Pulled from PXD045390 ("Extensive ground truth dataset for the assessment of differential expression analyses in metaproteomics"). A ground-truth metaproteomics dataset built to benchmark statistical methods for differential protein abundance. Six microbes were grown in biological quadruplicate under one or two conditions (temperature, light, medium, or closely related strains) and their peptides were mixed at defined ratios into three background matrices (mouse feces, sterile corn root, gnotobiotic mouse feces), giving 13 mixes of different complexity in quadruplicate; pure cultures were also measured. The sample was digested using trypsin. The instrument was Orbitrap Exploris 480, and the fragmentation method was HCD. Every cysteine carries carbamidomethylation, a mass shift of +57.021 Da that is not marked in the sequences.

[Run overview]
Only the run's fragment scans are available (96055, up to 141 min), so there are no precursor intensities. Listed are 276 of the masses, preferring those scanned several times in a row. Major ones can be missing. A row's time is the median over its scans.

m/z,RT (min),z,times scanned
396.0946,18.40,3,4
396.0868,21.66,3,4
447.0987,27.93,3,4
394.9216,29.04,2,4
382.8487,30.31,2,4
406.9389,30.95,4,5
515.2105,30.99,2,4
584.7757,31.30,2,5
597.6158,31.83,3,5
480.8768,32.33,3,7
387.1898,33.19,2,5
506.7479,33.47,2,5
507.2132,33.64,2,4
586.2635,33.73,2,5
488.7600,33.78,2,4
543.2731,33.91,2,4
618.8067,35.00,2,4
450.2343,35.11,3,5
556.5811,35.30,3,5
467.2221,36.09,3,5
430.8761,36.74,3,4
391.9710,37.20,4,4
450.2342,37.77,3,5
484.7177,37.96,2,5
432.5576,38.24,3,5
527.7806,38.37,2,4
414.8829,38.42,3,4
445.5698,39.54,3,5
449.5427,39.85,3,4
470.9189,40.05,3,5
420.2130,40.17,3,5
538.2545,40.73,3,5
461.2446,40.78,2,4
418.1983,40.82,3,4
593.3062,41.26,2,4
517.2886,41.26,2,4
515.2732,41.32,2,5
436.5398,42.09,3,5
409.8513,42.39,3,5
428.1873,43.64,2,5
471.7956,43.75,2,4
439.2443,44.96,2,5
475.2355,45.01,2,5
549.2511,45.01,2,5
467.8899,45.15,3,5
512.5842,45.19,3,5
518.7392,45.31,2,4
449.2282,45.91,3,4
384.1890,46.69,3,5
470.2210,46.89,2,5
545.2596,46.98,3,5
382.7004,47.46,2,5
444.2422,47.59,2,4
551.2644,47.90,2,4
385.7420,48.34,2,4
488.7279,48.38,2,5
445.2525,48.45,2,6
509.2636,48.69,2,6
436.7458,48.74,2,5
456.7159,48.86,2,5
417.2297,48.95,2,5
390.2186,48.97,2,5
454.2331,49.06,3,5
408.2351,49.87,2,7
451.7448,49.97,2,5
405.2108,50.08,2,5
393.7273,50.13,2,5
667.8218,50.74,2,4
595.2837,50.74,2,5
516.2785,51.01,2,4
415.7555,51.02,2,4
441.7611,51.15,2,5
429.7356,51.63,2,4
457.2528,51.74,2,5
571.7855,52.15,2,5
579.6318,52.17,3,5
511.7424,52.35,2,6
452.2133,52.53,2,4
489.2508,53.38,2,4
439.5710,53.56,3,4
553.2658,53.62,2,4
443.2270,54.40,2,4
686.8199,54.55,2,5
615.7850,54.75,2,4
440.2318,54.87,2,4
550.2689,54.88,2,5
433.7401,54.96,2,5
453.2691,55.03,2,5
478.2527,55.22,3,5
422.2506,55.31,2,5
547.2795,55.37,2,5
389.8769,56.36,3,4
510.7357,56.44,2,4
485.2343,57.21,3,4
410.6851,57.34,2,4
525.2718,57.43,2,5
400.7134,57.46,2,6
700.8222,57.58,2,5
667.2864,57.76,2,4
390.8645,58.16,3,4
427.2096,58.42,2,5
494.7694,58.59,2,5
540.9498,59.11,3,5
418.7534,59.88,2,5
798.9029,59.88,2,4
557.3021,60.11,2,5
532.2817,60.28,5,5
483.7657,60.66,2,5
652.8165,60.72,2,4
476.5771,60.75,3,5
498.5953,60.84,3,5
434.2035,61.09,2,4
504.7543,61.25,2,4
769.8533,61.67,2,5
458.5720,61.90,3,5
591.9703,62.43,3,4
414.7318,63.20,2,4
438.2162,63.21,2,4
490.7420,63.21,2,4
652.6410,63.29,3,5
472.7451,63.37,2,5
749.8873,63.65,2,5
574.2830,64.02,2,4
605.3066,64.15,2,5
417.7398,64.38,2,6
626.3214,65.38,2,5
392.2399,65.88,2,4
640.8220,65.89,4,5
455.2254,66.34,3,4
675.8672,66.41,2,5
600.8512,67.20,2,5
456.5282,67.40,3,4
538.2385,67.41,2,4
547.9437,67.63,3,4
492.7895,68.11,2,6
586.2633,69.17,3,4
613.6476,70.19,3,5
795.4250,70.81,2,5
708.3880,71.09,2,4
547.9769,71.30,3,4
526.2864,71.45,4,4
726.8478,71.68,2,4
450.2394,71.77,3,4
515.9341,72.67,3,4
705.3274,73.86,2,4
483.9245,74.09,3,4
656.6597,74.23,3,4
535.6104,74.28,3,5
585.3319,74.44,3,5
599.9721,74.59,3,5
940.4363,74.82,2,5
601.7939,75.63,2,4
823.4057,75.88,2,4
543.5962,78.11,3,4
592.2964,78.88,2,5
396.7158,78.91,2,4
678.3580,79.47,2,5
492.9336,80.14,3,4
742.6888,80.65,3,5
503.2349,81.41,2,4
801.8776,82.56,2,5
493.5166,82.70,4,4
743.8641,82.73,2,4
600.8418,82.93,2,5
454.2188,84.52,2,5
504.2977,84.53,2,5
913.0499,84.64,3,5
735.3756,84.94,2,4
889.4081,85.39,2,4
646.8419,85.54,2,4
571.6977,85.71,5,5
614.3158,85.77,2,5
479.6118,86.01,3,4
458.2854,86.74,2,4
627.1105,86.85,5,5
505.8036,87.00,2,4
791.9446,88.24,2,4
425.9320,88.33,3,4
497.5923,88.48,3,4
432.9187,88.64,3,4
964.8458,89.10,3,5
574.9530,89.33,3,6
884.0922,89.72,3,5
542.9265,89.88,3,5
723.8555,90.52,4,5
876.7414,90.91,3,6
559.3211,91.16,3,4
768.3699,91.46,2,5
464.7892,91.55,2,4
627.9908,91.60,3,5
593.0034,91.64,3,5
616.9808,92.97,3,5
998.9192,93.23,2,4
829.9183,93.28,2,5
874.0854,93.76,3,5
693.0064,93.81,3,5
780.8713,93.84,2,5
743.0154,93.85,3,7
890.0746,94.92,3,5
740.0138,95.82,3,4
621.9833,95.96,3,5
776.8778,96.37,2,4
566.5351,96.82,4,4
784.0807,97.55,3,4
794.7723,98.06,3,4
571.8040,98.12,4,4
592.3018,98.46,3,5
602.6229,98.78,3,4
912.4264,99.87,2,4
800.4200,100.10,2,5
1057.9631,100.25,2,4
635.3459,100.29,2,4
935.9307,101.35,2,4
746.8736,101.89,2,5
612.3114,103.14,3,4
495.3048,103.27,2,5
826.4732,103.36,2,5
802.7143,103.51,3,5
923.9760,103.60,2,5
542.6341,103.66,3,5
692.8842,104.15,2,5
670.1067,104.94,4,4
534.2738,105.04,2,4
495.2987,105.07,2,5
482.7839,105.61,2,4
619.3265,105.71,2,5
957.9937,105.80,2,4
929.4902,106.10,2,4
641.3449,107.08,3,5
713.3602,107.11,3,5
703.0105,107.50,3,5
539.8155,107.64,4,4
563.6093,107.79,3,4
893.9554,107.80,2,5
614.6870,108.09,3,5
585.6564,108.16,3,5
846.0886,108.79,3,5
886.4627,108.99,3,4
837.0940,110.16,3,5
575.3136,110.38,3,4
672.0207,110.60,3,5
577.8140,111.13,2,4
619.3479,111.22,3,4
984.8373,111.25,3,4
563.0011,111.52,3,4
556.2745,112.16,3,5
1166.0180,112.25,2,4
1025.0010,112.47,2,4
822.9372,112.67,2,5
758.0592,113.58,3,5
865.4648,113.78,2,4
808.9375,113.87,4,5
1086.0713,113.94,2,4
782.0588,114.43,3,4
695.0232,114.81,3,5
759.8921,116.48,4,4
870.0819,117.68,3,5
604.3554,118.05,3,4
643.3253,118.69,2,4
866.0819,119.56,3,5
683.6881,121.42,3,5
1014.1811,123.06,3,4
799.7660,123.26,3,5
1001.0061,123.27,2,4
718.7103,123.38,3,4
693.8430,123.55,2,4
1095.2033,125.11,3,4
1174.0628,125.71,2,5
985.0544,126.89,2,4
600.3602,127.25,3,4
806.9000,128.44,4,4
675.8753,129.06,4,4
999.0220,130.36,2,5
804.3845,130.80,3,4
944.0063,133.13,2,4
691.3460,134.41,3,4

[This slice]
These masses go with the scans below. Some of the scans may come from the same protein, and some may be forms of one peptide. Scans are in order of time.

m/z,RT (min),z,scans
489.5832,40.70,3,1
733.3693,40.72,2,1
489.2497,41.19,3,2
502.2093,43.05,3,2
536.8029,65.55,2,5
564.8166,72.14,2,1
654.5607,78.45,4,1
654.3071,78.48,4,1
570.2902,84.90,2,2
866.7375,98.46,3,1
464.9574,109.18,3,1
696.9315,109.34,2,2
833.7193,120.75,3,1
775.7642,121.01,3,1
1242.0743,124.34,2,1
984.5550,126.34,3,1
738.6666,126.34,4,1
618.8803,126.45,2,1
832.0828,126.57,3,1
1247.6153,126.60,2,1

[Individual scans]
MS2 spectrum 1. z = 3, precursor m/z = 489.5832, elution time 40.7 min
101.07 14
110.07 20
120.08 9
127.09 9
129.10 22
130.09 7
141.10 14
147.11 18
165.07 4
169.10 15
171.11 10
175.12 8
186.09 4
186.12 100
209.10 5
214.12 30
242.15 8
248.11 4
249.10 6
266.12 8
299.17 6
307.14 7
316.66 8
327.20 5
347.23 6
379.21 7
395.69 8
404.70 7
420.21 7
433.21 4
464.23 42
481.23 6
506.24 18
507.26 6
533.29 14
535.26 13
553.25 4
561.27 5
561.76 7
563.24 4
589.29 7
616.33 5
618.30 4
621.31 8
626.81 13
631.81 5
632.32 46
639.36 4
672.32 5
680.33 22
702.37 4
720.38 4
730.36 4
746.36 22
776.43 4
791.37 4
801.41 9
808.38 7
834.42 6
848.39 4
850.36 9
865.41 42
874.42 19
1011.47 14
Candidate: NVIQHQNPAGMTR picked at isotope +1 [secure]
Peaks accounted for:
101.07 imm Q
110.07 imm H
141.10 int PA-CO
169.10 int PA
175.12 y1
186.12 a2
214.12 b2
242.15 int IQ
266.12 int QH
316.66 y6++
327.20 b3
379.21 int IQH
464.23 y4
506.24 y9++
535.26 y5
561.27 y10-H2O++
561.76 y10-NH3++
618.30 y11-NH3++
626.81 y11++
632.32 y6
702.37 b6-H2O
720.38 b6
746.36 y7
834.42 b7
874.42 y8
1011.47 y9

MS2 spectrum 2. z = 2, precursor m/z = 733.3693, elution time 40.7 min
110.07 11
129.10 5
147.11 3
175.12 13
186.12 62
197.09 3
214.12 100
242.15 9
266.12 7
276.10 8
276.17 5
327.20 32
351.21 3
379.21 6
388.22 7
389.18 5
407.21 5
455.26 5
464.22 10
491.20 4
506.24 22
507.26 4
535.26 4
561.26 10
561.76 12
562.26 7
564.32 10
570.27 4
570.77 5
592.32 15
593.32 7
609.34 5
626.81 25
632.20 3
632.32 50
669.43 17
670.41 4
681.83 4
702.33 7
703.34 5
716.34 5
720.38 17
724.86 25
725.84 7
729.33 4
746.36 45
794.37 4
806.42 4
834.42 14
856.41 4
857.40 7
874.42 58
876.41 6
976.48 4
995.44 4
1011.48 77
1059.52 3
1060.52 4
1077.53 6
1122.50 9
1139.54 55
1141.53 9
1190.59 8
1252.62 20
Candidate: NVIQHQNPAGMTR [secure]
Peaks accounted for:
110.07 imm H
175.12 y1
186.12 a2
197.09 b2-NH3
214.12 b2
242.15 int IQ
266.12 int QH
276.17 y2
327.20 b3
379.21 int IQH
407.21 y3
455.26 b4
464.22 y4
506.24 y9++
535.26 y5
561.26 y10-H2O++
561.76 y10-NH3++
570.27 y10++
570.77 y10++ M+1
592.32 b5
626.81 y11++
632.32 y6
720.38 b6
724.86 precursor-NH3++
729.33 y7-NH3
746.36 y7
806.42 a7
834.42 b7
856.41 y8-H2O
857.40 y8-NH3
874.42 y8
1011.48 y9
1122.50 y10-NH3
1139.54 y10
1252.62 y11

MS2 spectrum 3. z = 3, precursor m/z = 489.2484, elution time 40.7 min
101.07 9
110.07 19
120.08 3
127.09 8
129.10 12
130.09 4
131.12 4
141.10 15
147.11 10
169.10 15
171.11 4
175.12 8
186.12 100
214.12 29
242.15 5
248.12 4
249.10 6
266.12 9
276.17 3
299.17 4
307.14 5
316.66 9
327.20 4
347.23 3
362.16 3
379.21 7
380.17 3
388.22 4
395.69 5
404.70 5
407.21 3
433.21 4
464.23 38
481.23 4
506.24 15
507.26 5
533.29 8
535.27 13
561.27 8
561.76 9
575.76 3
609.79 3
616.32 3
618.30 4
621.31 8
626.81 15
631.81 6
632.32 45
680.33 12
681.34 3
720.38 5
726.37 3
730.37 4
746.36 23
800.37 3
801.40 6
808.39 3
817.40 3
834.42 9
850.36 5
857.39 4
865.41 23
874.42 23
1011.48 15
Same neutral mass as scan 2, at another charge and at about the same time. The peaks in common include scan 2's y4, y5, y6, y7, y8, y9, y9++ and y11++.
Candidate: NVIQHQNPAGMTR [secure]
Peaks accounted for:
101.07 imm Q
110.07 imm H
141.10 int PA-CO
169.10 int PA
175.12 y1
186.12 a2
214.12 b2
242.15 int IQ
266.12 int QH
276.17 y2
316.66 y6++
327.20 b3
379.21 int IQH
380.17 int HQN
407.21 y3
464.23 y4
506.24 y9++
535.27 y5
561.27 y10-H2O++
561.76 y10-NH3++
618.30 y11-NH3++
626.81 y11++
632.32 y6
720.38 b6
746.36 y7
817.40 b7-NH3
834.42 b7
857.39 y8-NH3
874.42 y8
1011.48 y9
Likely co-fragmented peptide: LGQM[Oxidation]GETVK/2 at m/z 489.75, with y1 147.11, b2 171.11, b3 299.17, y3 347.23, y5 533.29, y6 680.33, y7 808.39, y8 865.41

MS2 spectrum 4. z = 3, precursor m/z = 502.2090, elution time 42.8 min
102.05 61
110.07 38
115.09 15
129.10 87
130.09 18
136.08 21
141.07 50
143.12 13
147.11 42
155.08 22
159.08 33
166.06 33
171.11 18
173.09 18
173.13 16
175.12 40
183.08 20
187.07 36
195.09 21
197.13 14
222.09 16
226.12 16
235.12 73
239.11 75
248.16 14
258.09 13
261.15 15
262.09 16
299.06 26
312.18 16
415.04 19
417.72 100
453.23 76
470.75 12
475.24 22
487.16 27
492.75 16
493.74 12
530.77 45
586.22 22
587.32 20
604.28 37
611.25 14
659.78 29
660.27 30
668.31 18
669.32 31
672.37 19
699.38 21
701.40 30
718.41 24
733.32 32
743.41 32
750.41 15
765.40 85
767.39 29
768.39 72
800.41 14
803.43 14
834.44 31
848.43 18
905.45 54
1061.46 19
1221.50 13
Candidate: ADPCDNVEEYHR [secure]
Peaks accounted for:
102.05 imm E
110.07 imm H
136.08 imm Y
159.08 a2
175.12 y1
187.07 b2
312.18 y2
475.24 y3
604.28 y4
611.25 y9++
659.78 y10++
660.27 y10++ M+1
733.32 y5
1061.46 y8
1221.50 y9

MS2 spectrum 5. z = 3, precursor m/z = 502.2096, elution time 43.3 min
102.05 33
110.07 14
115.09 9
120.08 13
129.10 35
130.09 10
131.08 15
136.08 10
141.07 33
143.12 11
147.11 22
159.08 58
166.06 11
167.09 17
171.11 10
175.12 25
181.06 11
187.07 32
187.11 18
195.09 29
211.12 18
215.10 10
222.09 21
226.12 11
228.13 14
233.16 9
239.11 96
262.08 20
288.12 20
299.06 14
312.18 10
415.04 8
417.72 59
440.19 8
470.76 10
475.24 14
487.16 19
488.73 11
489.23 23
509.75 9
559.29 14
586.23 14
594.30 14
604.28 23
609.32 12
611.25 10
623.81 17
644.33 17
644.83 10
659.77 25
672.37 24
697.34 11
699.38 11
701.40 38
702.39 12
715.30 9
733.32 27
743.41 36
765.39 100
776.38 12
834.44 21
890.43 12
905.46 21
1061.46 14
The same precursor as scan 4 and at about the same time. Recurring here: that scan's y1, y2, y3, y4, y5, y8, y9++ and y10++.
Candidate: ADPCDNVEEYHR [secure]
Peaks accounted for:
102.05 imm E
110.07 imm H
136.08 imm Y
159.08 a2
175.12 y1
187.07 b2
312.18 y2
440.19 y10+++
475.24 y3
487.16 int PCDN
586.23 int PCDNV
604.28 y4
611.25 y9++
659.77 y10++
733.32 y5
1061.46 y8

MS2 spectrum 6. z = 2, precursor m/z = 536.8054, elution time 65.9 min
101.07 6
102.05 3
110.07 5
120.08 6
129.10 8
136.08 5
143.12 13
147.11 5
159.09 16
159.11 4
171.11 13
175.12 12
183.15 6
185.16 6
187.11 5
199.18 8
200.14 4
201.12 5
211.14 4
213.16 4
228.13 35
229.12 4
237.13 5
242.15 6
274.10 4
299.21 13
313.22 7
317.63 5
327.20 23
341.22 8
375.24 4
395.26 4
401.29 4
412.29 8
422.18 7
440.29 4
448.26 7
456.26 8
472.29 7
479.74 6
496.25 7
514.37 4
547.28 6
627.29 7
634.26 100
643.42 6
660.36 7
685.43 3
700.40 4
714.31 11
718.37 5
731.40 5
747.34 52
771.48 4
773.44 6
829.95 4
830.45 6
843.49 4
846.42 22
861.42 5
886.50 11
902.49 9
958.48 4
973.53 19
Candidate: VSDQEILIR [probable]
Peaks accounted for:
101.07 imm Q
102.05 imm E
159.11 a2
175.12 y1
187.11 b2
401.29 y3
514.37 y4
643.42 y5
771.48 y6
886.50 y7
973.53 y8
Likely co-fragmented peptide: GGLVLPDCSR/2 at m/z 537.27, with b3 228.13, b4 327.20, y3 422.18, b5 440.29, y5 634.26, y6 747.34, y7 846.42

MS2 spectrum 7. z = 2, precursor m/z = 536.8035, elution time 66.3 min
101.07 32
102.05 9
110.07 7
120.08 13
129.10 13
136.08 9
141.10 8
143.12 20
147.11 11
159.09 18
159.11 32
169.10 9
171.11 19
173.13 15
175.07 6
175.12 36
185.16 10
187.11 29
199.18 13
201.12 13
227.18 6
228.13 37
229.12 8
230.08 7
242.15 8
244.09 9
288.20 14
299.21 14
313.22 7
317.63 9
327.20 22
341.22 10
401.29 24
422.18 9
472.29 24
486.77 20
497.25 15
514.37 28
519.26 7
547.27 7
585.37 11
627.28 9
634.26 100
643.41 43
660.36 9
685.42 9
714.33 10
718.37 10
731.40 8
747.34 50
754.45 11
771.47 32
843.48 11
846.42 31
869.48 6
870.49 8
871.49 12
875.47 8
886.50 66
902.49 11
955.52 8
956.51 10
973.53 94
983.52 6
The same precursor as scan 6 and at about the same time. The peaks in common include scan 6's b2, y1, y3, y4, y5, y6, y7 and y8.
Candidate: VSDQEILIR [secure]
Peaks accounted for:
101.07 imm Q
102.05 imm E
159.11 a2
169.10 b2-H2O
175.12 y1
187.11 b2
288.20 y2
401.29 y3
514.37 y4
643.41 y5
754.45 y6-NH3
771.47 y6
886.50 y7
955.52 y8-H2O
956.51 y8-NH3
973.53 y8
Likely co-fragmented peptide: GGLVLPDCSR/2 at m/z 537.27, with b3 228.13, b4 327.20, y3 422.18, y5 634.26, y6 747.34

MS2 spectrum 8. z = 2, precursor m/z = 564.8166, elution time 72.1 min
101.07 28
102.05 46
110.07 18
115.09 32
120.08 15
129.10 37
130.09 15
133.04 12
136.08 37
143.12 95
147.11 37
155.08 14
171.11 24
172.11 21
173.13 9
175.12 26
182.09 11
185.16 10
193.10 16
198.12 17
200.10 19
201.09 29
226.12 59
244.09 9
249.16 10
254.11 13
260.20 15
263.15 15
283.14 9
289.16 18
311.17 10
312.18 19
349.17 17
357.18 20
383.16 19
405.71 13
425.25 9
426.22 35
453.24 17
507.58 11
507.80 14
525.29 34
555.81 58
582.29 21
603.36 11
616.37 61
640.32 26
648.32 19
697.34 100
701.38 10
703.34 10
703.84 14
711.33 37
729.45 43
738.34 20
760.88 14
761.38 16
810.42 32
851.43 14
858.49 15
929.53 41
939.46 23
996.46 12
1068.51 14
Candidate: QAAELGADIIK [secure]
Peaks accounted for:
101.07 a1
102.05 imm E
129.10 y1-H2O
130.09 y1-NH3
147.11 y1
172.11 a2
182.09 b2-H2O
200.10 b2
244.09 int GAD
254.11 b3-NH3
260.20 y2
357.18 int LGAD
383.16 b4-NH3
555.81 precursor-H2O++
616.37 y6
729.45 y7
738.34 b8-H2O
851.43 b9-H2O
858.49 y8
929.53 y9
Likely co-fragmented peptide: GLPQGGLEELGDVHNR/3 at m/z 564.29, with b2 171.11, y1 175.12, y2 289.16, y3 426.22, b5 453.24, y4 525.29, y5 640.32, y6 697.34, y7 810.42, y8 939.46, y9 1068.51

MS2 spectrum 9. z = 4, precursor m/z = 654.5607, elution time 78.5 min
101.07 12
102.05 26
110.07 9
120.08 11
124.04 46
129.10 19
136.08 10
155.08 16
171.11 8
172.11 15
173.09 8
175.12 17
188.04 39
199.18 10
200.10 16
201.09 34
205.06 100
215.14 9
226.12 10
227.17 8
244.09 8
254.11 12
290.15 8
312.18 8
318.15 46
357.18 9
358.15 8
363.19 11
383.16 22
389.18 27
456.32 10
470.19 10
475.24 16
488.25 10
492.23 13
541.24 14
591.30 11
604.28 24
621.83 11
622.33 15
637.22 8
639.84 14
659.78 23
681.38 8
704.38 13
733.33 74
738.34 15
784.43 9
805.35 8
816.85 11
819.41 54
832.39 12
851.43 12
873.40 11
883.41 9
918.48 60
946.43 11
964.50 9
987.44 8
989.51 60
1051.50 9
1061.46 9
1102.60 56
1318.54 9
Candidate: QAAELGADIIKADPCDNVEEYHR picked at isotope +1 [probable]
Peaks accounted for:
101.07 a1
102.05 imm E
110.07 imm H
136.08 imm Y
172.11 a2
175.12 y1
200.10 b2
244.09 int GAD
254.11 b3-NH3
312.18 y2
357.18 int LGAD
383.16 b4-NH3
475.24 y3
604.28 y4
639.84 b13-H2O++
659.78 y10++
733.33 y5
738.34 b8-H2O
816.85 y13++
832.39 y6
851.43 b9-H2O
873.40 y14++
883.41 b17-NH3++
946.43 y7
964.50 b10-H2O
987.44 y16++
1061.46 y8
1318.54 y10
Likely co-fragmented peptide: GM[Oxidation]LAVDLVESEK/2 at m/z 653.83, with b2 205.06, b3 318.15, y3 363.19, b4 389.18, b5 488.25, y4 492.23, y6 704.38, y7 819.41, y8 918.48, y9 989.51, y10 1102.60

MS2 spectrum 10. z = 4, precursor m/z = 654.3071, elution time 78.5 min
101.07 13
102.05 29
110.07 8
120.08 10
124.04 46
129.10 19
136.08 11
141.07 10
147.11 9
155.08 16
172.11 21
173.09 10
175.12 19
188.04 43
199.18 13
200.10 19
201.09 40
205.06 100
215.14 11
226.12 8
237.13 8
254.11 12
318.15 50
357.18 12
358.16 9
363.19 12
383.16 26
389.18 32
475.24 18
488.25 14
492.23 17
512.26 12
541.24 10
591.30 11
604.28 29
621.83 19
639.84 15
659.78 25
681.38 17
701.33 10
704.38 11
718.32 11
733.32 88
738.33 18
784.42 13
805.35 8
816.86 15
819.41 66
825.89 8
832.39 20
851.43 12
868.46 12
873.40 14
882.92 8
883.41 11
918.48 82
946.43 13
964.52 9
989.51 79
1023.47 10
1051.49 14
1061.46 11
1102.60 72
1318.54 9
Compared with scan 5, this peptide measures about 1109.59 Da heavier. Shared peaks include scan 5's y1, y3, y4, y5, y8 and y10++.
Candidate: QAAELGADIIKADPCDNVEEYHR [secure]
Peaks accounted for:
101.07 a1
102.05 imm E
110.07 imm H
136.08 imm Y
172.11 a2
175.12 y1
200.10 b2
254.11 b3-NH3
357.18 int LGAD
383.16 b4-NH3
475.24 y3
604.28 y4
639.84 b13-H2O++
659.78 y10++
701.33 y18+++
733.32 y5
738.33 b8-H2O
816.86 y13++
825.89 b16-H2O++
832.39 y6
851.43 b9-H2O
873.40 y14++
882.92 b17-H2O++
883.41 b17-NH3++
946.43 y7
964.52 b10-H2O
1051.49 y18++
1061.46 y8
1318.54 y10
Likely co-fragmented peptide: GM[Oxidation]LAVDLVESEK/2 at m/z 653.83, with y1 147.11, b2 205.06, b3 318.15, y3 363.19, b4 389.18, b5 488.25, y4 492.23, y6 704.38, y7 819.41, y8 918.48, y9 989.51, y10 1102.60

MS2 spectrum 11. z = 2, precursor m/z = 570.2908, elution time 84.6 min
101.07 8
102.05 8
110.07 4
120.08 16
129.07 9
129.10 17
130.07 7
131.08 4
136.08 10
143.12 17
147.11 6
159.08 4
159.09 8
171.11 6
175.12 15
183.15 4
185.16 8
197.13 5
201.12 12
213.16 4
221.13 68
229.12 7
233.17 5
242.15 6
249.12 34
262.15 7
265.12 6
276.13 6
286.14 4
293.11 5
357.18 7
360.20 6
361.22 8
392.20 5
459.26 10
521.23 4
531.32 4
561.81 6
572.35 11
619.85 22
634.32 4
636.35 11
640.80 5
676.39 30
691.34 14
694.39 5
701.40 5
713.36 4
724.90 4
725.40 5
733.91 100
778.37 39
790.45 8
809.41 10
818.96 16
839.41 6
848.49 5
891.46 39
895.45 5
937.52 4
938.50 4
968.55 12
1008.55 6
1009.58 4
Candidate: TFLSGIENMK [secure]
Peaks accounted for:
102.05 imm E
120.08 imm F
129.10 y1-H2O
147.11 y1
221.13 a2
249.12 b2
392.20 y3
521.23 y4
634.32 y5
691.34 y6
778.37 y7
891.46 y8
Likely co-fragmented peptide: AGIDLNRPGLEIVNAR/3 at m/z 569.99, with b2 129.07, y1 175.12, b3 242.15, b4 357.18, y3 360.20, y4 459.26, y5 572.35, y6 701.40, y9 968.55

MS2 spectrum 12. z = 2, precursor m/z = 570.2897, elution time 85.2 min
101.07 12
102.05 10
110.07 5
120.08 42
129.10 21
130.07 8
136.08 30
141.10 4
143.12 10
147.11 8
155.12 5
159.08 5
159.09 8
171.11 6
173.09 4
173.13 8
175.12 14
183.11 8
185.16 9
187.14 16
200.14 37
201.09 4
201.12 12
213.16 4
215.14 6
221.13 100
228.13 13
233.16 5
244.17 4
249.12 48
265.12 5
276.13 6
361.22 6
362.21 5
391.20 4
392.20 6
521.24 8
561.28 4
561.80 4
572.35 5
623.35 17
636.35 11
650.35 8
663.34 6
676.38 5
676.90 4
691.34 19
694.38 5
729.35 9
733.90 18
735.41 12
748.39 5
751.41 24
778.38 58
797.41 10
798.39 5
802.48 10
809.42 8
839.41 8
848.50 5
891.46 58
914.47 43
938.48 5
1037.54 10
The same precursor as scan 11. Recurring here: scan 11's b2, y1, y3, y4, y6, y7 and y8.
Candidate: TFLSGIENMK [secure]
Peaks accounted for:
102.05 imm E
120.08 imm F
129.10 y1-H2O
143.12 int GI-CO
147.11 y1
171.11 int GI
173.13 int LS-CO
183.11 int LS-H2O
201.12 int LS
221.13 a2
249.12 b2
362.21 b3
392.20 y3
521.24 y4
561.28 precursor-H2O++
691.34 y6
748.39 b7
778.38 y7
891.46 y8

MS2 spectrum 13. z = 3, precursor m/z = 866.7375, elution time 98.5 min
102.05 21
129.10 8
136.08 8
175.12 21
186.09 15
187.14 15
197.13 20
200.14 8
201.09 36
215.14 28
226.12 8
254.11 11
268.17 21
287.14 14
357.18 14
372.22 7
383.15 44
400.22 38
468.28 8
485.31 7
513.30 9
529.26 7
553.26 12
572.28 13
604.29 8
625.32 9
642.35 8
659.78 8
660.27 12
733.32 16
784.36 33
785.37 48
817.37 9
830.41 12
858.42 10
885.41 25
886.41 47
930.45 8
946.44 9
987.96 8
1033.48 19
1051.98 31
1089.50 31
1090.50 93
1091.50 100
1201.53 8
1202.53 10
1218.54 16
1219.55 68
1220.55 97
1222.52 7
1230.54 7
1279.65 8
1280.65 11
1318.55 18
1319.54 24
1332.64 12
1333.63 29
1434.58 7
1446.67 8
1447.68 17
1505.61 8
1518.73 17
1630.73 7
Candidate: [Gln->pyro-Glu]-QAAELGADIIKADPCDDVEEYHR [probable]
Peaks accounted for:
102.05 imm E
136.08 imm Y
175.12 y1
226.12 a3
254.11 b3
383.15 b4
553.26 b6
604.29 y4
660.27 y10++
733.32 y5
817.37 b16-H2O++
987.96 y16++
1051.98 y18++
1279.65 b13
1280.65 b13 M+1
1319.54 y10
1434.58 y11
1505.61 y12
1518.73 b15-H2O

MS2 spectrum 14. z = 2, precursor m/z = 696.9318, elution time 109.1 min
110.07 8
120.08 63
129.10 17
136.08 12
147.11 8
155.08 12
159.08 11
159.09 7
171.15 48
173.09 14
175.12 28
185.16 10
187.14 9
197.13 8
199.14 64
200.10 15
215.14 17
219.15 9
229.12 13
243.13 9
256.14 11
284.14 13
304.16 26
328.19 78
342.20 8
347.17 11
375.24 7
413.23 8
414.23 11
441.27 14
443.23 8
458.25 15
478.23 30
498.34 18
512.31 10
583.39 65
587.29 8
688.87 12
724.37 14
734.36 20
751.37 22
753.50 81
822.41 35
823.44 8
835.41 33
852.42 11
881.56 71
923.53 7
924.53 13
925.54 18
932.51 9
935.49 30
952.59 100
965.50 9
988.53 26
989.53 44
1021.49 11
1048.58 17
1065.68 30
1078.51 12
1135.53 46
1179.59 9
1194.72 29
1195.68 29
Candidate: VVEIAQGLPVLVR [secure]
Peaks accounted for:
171.15 a2
175.12 y1
197.13 int PV
199.14 b2
200.10 int AQ
215.14 int EI-CO
229.12 int VE
243.13 int EI
328.19 b3
342.20 int VEI
441.27 b4
512.31 b5
583.39 y5
753.50 y7
881.56 y8
952.59 y9
1065.68 y10
1194.72 y11
Likely co-fragmented peptide: TGVGGWTFEPWR/2 at m/z 696.84, with b2 159.08, y3 458.25, y4 587.29, y5 734.36, y6 835.41, y7 1021.49, y8 1078.51, y9 1135.53

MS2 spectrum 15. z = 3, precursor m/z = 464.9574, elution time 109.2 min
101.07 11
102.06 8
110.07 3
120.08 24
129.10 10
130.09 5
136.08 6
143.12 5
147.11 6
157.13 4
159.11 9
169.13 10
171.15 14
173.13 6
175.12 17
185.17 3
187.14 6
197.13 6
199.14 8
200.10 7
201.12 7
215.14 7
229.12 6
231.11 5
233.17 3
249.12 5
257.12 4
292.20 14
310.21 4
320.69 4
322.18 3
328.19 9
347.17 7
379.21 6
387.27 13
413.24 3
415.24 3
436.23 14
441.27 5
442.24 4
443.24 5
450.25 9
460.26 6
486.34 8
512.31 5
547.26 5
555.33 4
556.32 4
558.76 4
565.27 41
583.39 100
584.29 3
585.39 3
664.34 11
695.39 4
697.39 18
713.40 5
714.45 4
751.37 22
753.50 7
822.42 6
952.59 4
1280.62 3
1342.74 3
The same neutral mass as scan 14, in a different charge state and at about the same time. The peaks in common include that scan's b2, b3, b4, b5, y1, y5, y7 and y9.
Candidate: VVEIAQGLPVLVR [secure]
Peaks accounted for:
101.07 imm Q
102.06 imm E
171.15 a2
175.12 y1
199.14 b2
257.12 int AQG
292.20 y5++
310.21 int LPV
328.19 b3
387.27 y3
413.24 int VEIA
441.27 b4
486.34 y4
512.31 b5
583.39 y5
697.39 b7
753.50 y7
952.59 y9
Likely co-fragmented peptide: QAFLLASVENFR/3 at m/z 465.58, with b2 200.10, b3 347.17, y3 436.23, b4 460.26, y4 565.27, y5 664.34, y6 751.37, y7 822.42

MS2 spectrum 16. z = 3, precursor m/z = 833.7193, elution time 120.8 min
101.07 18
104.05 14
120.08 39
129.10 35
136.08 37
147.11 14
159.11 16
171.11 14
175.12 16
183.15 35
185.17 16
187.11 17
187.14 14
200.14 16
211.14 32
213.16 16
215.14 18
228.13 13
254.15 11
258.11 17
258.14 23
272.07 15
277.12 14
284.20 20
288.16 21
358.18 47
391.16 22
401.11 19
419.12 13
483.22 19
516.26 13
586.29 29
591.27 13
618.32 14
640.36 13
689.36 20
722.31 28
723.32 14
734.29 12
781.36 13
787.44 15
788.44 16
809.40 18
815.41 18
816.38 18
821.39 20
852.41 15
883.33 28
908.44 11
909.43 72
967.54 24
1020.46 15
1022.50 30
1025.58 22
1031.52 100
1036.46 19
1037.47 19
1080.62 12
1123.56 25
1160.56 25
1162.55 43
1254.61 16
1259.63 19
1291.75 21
Candidate: ECEIYGMPLM[Oxidation]VEPLVMQDNSK [probable]
Peaks accounted for:
101.07 imm Q
104.05 imm M
129.10 y1-H2O
136.08 imm Y
147.11 y1
272.07 b2-H2O
358.18 int PLM[Oxidation]
401.11 b3-H2O
419.12 b3
516.26 y9++
586.29 int PLM[Oxidation]VE
591.27 y5
722.31 y6
734.29 b6-H2O
821.39 y7
883.33 b7
1031.52 y9
1160.56 y10
1259.63 y11

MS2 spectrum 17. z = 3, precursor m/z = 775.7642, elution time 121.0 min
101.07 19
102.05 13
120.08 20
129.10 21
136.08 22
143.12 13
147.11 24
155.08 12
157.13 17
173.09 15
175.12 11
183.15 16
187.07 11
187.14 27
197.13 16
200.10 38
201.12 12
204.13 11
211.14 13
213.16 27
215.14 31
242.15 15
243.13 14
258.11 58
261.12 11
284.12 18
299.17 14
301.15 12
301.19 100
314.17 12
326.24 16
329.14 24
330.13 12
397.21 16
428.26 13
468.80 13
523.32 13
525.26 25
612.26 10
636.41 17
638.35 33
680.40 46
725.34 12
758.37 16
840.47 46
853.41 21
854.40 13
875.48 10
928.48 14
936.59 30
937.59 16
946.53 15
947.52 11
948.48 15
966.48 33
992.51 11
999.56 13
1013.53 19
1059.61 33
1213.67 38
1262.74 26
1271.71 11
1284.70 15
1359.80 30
Candidate: ADAAPDAIQLPPGTAPLLQAIPGK [secure]
Peaks accounted for:
101.07 imm Q
129.10 y1-H2O
147.11 y1
187.07 b2
204.13 y2
258.11 b3
284.12 int APD
301.15 a4
301.19 y3
329.14 b4
397.21 int PDAI
468.80 y9++
523.32 int PLLQA
525.26 int PDAIQ
612.26 b7
636.41 int PLLQAI
638.35 int PDAIQL
680.40 y14++
725.34 b8
853.41 b9
936.59 y9
948.48 b10-H2O
966.48 b10
1262.74 y13
1359.80 y14

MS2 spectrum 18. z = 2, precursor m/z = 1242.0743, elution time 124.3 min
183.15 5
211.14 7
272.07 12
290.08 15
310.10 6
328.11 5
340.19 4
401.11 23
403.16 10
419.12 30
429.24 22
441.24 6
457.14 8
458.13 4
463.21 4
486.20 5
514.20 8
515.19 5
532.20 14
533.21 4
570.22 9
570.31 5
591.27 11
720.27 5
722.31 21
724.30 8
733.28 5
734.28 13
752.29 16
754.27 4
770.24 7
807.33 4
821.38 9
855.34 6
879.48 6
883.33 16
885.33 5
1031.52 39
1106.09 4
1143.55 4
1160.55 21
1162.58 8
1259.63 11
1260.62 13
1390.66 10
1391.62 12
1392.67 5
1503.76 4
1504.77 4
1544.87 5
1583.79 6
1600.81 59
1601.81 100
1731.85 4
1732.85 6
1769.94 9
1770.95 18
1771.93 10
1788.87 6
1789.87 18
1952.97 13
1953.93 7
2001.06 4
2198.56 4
Compared with scan 16, this peptide measures about 16.00 Da lighter. The peaks in common include that scan's b3, b7, y5, y6, y7, y9, y10 and y11.
Candidate: ECEIYGMPLMVEPLVMQDNSK [secure]
Peaks accounted for:
183.15 int PL-CO
211.14 int PL
272.07 b2-H2O
290.08 b2
340.19 int EPL
401.11 b3-H2O
403.16 int CEI
419.12 b3
463.21 y4
514.20 b4-H2O
532.20 b4
591.27 y5
722.31 y6
734.28 b6-H2O
752.29 b6
821.38 y7
855.34 a7
883.33 b7
1031.52 y9
1160.55 y10
1259.63 y11
1260.62 y11 M+1
1390.66 y12
1503.76 y13
1504.77 y13 M+1
1583.79 y14-NH3
1600.81 y14
1601.81 y14 M+1
1731.85 y15
1732.85 y15 M+1
1788.87 y16

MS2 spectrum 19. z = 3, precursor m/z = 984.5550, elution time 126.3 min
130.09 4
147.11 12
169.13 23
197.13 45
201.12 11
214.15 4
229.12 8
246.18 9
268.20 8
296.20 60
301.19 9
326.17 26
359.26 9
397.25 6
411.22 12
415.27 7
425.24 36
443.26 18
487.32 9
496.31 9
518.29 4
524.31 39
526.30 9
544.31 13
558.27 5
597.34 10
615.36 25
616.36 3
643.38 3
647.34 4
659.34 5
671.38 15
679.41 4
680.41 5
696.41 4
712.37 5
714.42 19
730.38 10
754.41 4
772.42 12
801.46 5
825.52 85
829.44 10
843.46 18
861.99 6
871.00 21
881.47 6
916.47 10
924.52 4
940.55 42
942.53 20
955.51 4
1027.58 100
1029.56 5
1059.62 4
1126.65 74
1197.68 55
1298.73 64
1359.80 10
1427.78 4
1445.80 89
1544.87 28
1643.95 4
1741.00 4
Candidate: TAIEVIADAAPDAIQLPPGTAPLLQAIPGK [uncertain]; alternatively VALTVPNLTFALAILAETDLLCALPRR [outside chance]
Peaks accounted for, taking the likeliest candidate:
130.09 y1-NH3
147.11 y1
301.19 y3
397.25 y4-NH3
680.41 y14++
955.51 b10
1359.80 y14
Likely co-fragmented peptide: DIPVVFTAVSDPLGAQLVK/2 at m/z 985.05, with b2 229.12, y2 246.18, b3 326.17, y3 359.26, b4 425.24, y4 487.32, b5 524.31, b6 671.38, b7 772.42, y8 825.52, b8 843.46, y9 940.55, b9 942.53, y10 1027.58, b10 1029.56, y11 1126.65, y12 1197.68, y13 1298.73, y14 1445.80, y15 1544.87, y17 1741.00

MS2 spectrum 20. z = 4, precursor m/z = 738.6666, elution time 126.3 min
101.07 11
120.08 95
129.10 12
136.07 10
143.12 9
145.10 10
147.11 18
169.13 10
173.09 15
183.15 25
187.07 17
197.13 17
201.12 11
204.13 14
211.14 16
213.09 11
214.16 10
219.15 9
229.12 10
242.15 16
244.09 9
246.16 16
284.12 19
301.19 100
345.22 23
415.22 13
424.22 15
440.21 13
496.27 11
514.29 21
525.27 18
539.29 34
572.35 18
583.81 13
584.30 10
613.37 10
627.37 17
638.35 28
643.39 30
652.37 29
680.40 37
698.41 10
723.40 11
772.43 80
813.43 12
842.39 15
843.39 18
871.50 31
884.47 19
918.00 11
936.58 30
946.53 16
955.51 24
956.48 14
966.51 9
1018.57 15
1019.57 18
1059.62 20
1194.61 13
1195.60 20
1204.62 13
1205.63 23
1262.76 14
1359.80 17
Against scan 17, this peptide measures about 626.37 Da heavier. Shared peaks include that scan's y1, y2, y3, y9, y13, y14 and y14++. Moved by the same mass: scan 17's b2 to 813.43 (b8 here), b3 to 884.47 (b9 here), b4 to 955.51 (b10 here).
Candidate: TAIEVIADAAPDAIQLPPGTAPLLQAIPGK [secure]
Peaks accounted for:
101.07 imm Q
129.10 y1-H2O
145.10 a2
147.11 y1
173.09 b2
204.13 y2
284.12 int APD
301.19 y3
415.22 b4
424.22 int PPGTA
496.27 b5-H2O
514.29 b5
525.27 int PDAIQ
613.37 y6
627.37 b6
638.35 int PDAIQL
680.40 y14++
698.41 b7
813.43 b8
884.47 b9
936.58 y9
955.51 b10
1262.76 y13
1359.80 y14

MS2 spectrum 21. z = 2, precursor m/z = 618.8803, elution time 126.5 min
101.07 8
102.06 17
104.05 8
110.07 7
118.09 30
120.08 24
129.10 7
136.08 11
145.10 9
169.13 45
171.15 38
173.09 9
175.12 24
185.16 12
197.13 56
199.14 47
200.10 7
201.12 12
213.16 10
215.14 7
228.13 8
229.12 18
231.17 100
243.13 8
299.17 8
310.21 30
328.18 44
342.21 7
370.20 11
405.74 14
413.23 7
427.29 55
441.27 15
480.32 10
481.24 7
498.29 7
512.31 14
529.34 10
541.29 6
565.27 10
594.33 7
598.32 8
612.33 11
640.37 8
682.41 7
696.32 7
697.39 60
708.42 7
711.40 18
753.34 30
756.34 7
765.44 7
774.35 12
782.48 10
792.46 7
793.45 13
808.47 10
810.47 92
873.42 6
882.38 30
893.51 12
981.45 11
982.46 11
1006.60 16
Relative to scan 14, the neutral mass is about 156.10 Da lighter. Shared peaks include scan 14's b2, b3, b4 and b5. Shifted by that mass: that scan's y5 to 427.29 (y4 here).
Candidate: VVEIAQGLPVLV [secure]
Peaks accounted for:
101.07 imm Q
102.06 imm E
118.09 y1
169.13 int PV-CO
171.15 a2
197.13 int PV
199.14 b2
200.10 int AQ
201.12 int VE-CO
213.16 y2-H2O
215.14 int EI-CO
229.12 int VE
231.17 y2
243.13 int EI
299.17 int QGL
310.21 int LPV
328.18 b3
427.29 y4
441.27 b4
512.31 b5
640.37 b6
697.39 b7
708.42 y7-NH3
792.46 b8-H2O
793.45 b8-NH3
810.47 b8
1006.60 b10

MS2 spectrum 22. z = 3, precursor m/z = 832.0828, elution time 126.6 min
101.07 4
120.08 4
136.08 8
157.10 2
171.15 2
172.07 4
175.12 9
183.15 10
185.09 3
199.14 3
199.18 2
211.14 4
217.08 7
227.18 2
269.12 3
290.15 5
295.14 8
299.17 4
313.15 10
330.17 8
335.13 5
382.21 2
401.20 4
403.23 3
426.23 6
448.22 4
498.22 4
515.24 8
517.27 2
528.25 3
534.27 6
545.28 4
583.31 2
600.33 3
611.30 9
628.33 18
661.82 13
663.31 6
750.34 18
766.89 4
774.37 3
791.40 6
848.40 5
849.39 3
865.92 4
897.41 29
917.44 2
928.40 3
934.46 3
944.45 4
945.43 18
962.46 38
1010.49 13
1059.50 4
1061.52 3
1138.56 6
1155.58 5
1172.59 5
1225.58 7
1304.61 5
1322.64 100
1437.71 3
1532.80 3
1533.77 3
Candidate: TDIANIYGNPLPSQLFSEMIDR [secure]
Peaks accounted for:
101.07 imm Q
120.08 imm F
136.08 imm Y
157.10 int PS-CO
172.07 int GN
175.12 y1
183.15 int PL-CO
185.09 int PS
211.14 int PL
217.08 b2
269.12 int GNP
290.15 y2
295.14 int PSQ-H2O
299.17 int IAN
313.15 int PSQ
330.17 b3
335.13 int YGN
382.21 int GNPL
401.20 b4
403.23 y3
426.23 int LPSQ
448.22 int NIYG
498.22 b5-NH3
515.24 b5
534.27 y4
600.33 a6
611.30 b6-NH3
628.33 b6
661.82 y11++
663.31 y5
750.34 y6
766.89 y13++
774.37 b7-NH3
791.40 b7
897.41 y7
934.46 a9
944.45 b9-H2O
945.43 b9-NH3
962.46 b9
1010.49 y8
1059.50 b10
1138.56 y9
1172.59 b11
1225.58 y10
1322.64 y11

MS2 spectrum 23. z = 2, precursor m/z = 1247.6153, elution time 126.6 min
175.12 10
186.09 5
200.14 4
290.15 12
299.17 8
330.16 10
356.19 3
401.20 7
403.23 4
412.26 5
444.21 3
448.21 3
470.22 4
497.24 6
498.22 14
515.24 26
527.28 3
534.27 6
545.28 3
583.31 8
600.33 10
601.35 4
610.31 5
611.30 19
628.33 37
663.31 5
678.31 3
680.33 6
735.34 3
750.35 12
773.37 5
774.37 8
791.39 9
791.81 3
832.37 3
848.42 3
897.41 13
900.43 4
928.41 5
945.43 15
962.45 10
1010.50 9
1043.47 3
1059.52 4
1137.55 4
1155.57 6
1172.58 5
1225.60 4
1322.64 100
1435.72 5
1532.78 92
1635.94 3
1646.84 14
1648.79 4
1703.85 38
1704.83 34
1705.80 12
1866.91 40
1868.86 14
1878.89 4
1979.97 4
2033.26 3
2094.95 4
Same neutral mass as scan 22, in a different charge state and at about the same time. The peaks in common include scan 22's y3, y4, y5, y6, y7, y8, y10 and y11.
Candidate: TDIANIYGNPLPSQLFSEMIDR [secure]
Peaks accounted for:
175.12 y1
186.09 int AN
290.15 y2
299.17 int IAN
330.16 b3
401.20 b4
403.23 y3
412.26 int IANI
497.24 b5-H2O
498.22 b5-NH3
515.24 b5
534.27 y4
600.33 a6
610.31 b6-H2O
611.30 b6-NH3
628.33 b6
663.31 y5
750.35 y6
773.37 b7-H2O
774.37 b7-NH3
791.39 b7
848.42 b8
897.41 y7
945.43 b9-NH3
962.45 b9
1010.50 y8
1059.52 b10
1155.57 b11-NH3
1172.58 b11
1225.60 y10
1322.64 y11
1435.72 y12
1532.78 y13
1646.84 y14
1703.85 y15
1866.91 y16
1979.97 y17

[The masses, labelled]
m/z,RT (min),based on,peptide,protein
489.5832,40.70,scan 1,NVIQHQNPAGMTR picked at isotope +1,Aldolase (Q1MLL3)
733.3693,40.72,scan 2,NVIQHQNPAGMTR,Aldolase (Q1MLL3)
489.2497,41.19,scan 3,NVIQHQNPAGMTR,Aldolase (Q1MLL3)
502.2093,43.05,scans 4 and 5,ADPCDNVEEYHR,Aldolase (Q1MLL3)
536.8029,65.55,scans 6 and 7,VSDQEILIR,Aldolase (Q1MLL3)
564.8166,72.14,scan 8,QAAELGADIIK,Aldolase (Q1MLL3)
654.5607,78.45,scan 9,QAAELGADIIKADPCDNVEEYHR picked at isotope +1,Aldolase (Q1MLL3)
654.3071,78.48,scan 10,QAAELGADIIKADPCDNVEEYHR,Aldolase (Q1MLL3)
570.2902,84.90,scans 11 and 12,TFLSGIENMK,Aldolase (Q1MLL3)
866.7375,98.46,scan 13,[Gln->pyro-Glu]-QAAELGADIIKADPCDDVEEYHR,Aldolase (Q1MLL3) (or a close relative)
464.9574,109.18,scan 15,VVEIAQGLPVLVR,Aldolase (Q1MLL3)
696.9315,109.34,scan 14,VVEIAQGLPVLVR,Aldolase (Q1MLL3)
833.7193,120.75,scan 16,ECEIYGMPLM[Oxidation]VEPLVMQDNSK,Aldolase (Q1MLL3)
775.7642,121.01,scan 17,ADAAPDAIQLPPGTAPLLQAIPGK,Aldolase (Q1MLL3)
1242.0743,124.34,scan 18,ECEIYGMPLMVEPLVMQDNSK,Aldolase (Q1MLL3)
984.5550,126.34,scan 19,TAIEVIADAAPDAIQLPPGTAPLLQAIPGK (only a guess),"Aldolase (Q1MLL3), if the peptide is right"
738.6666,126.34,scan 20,TAIEVIADAAPDAIQLPPGTAPLLQAIPGK,Aldolase (Q1MLL3)
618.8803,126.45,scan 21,VVEIAQGLPVLV,Aldolase (Q1MLL3)
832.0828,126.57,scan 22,TDIANIYGNPLPSQLFSEMIDR,Aldolase (Q1MLL3)
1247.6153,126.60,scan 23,TDIANIYGNPLPSQLFSEMIDR,Aldolase (Q1MLL3)

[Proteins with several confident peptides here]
- Scans 1, 2, 3, 4, 5, 6, 7, 8, 9, 10, 11, 12, 13, 14, 15, 16, 17, 18, 20, 21, 22 and 23: 13 peptides of Aldolase (RL0646, Q1MLL3, Rhizobium johnstonii). These scans cover residues 30-69, 78-99, 139-159, 177-212, 217-225 and 242-254 of its 274 residues. 1 of the peptides could also come from a close relative. Scan 19 may belong here too.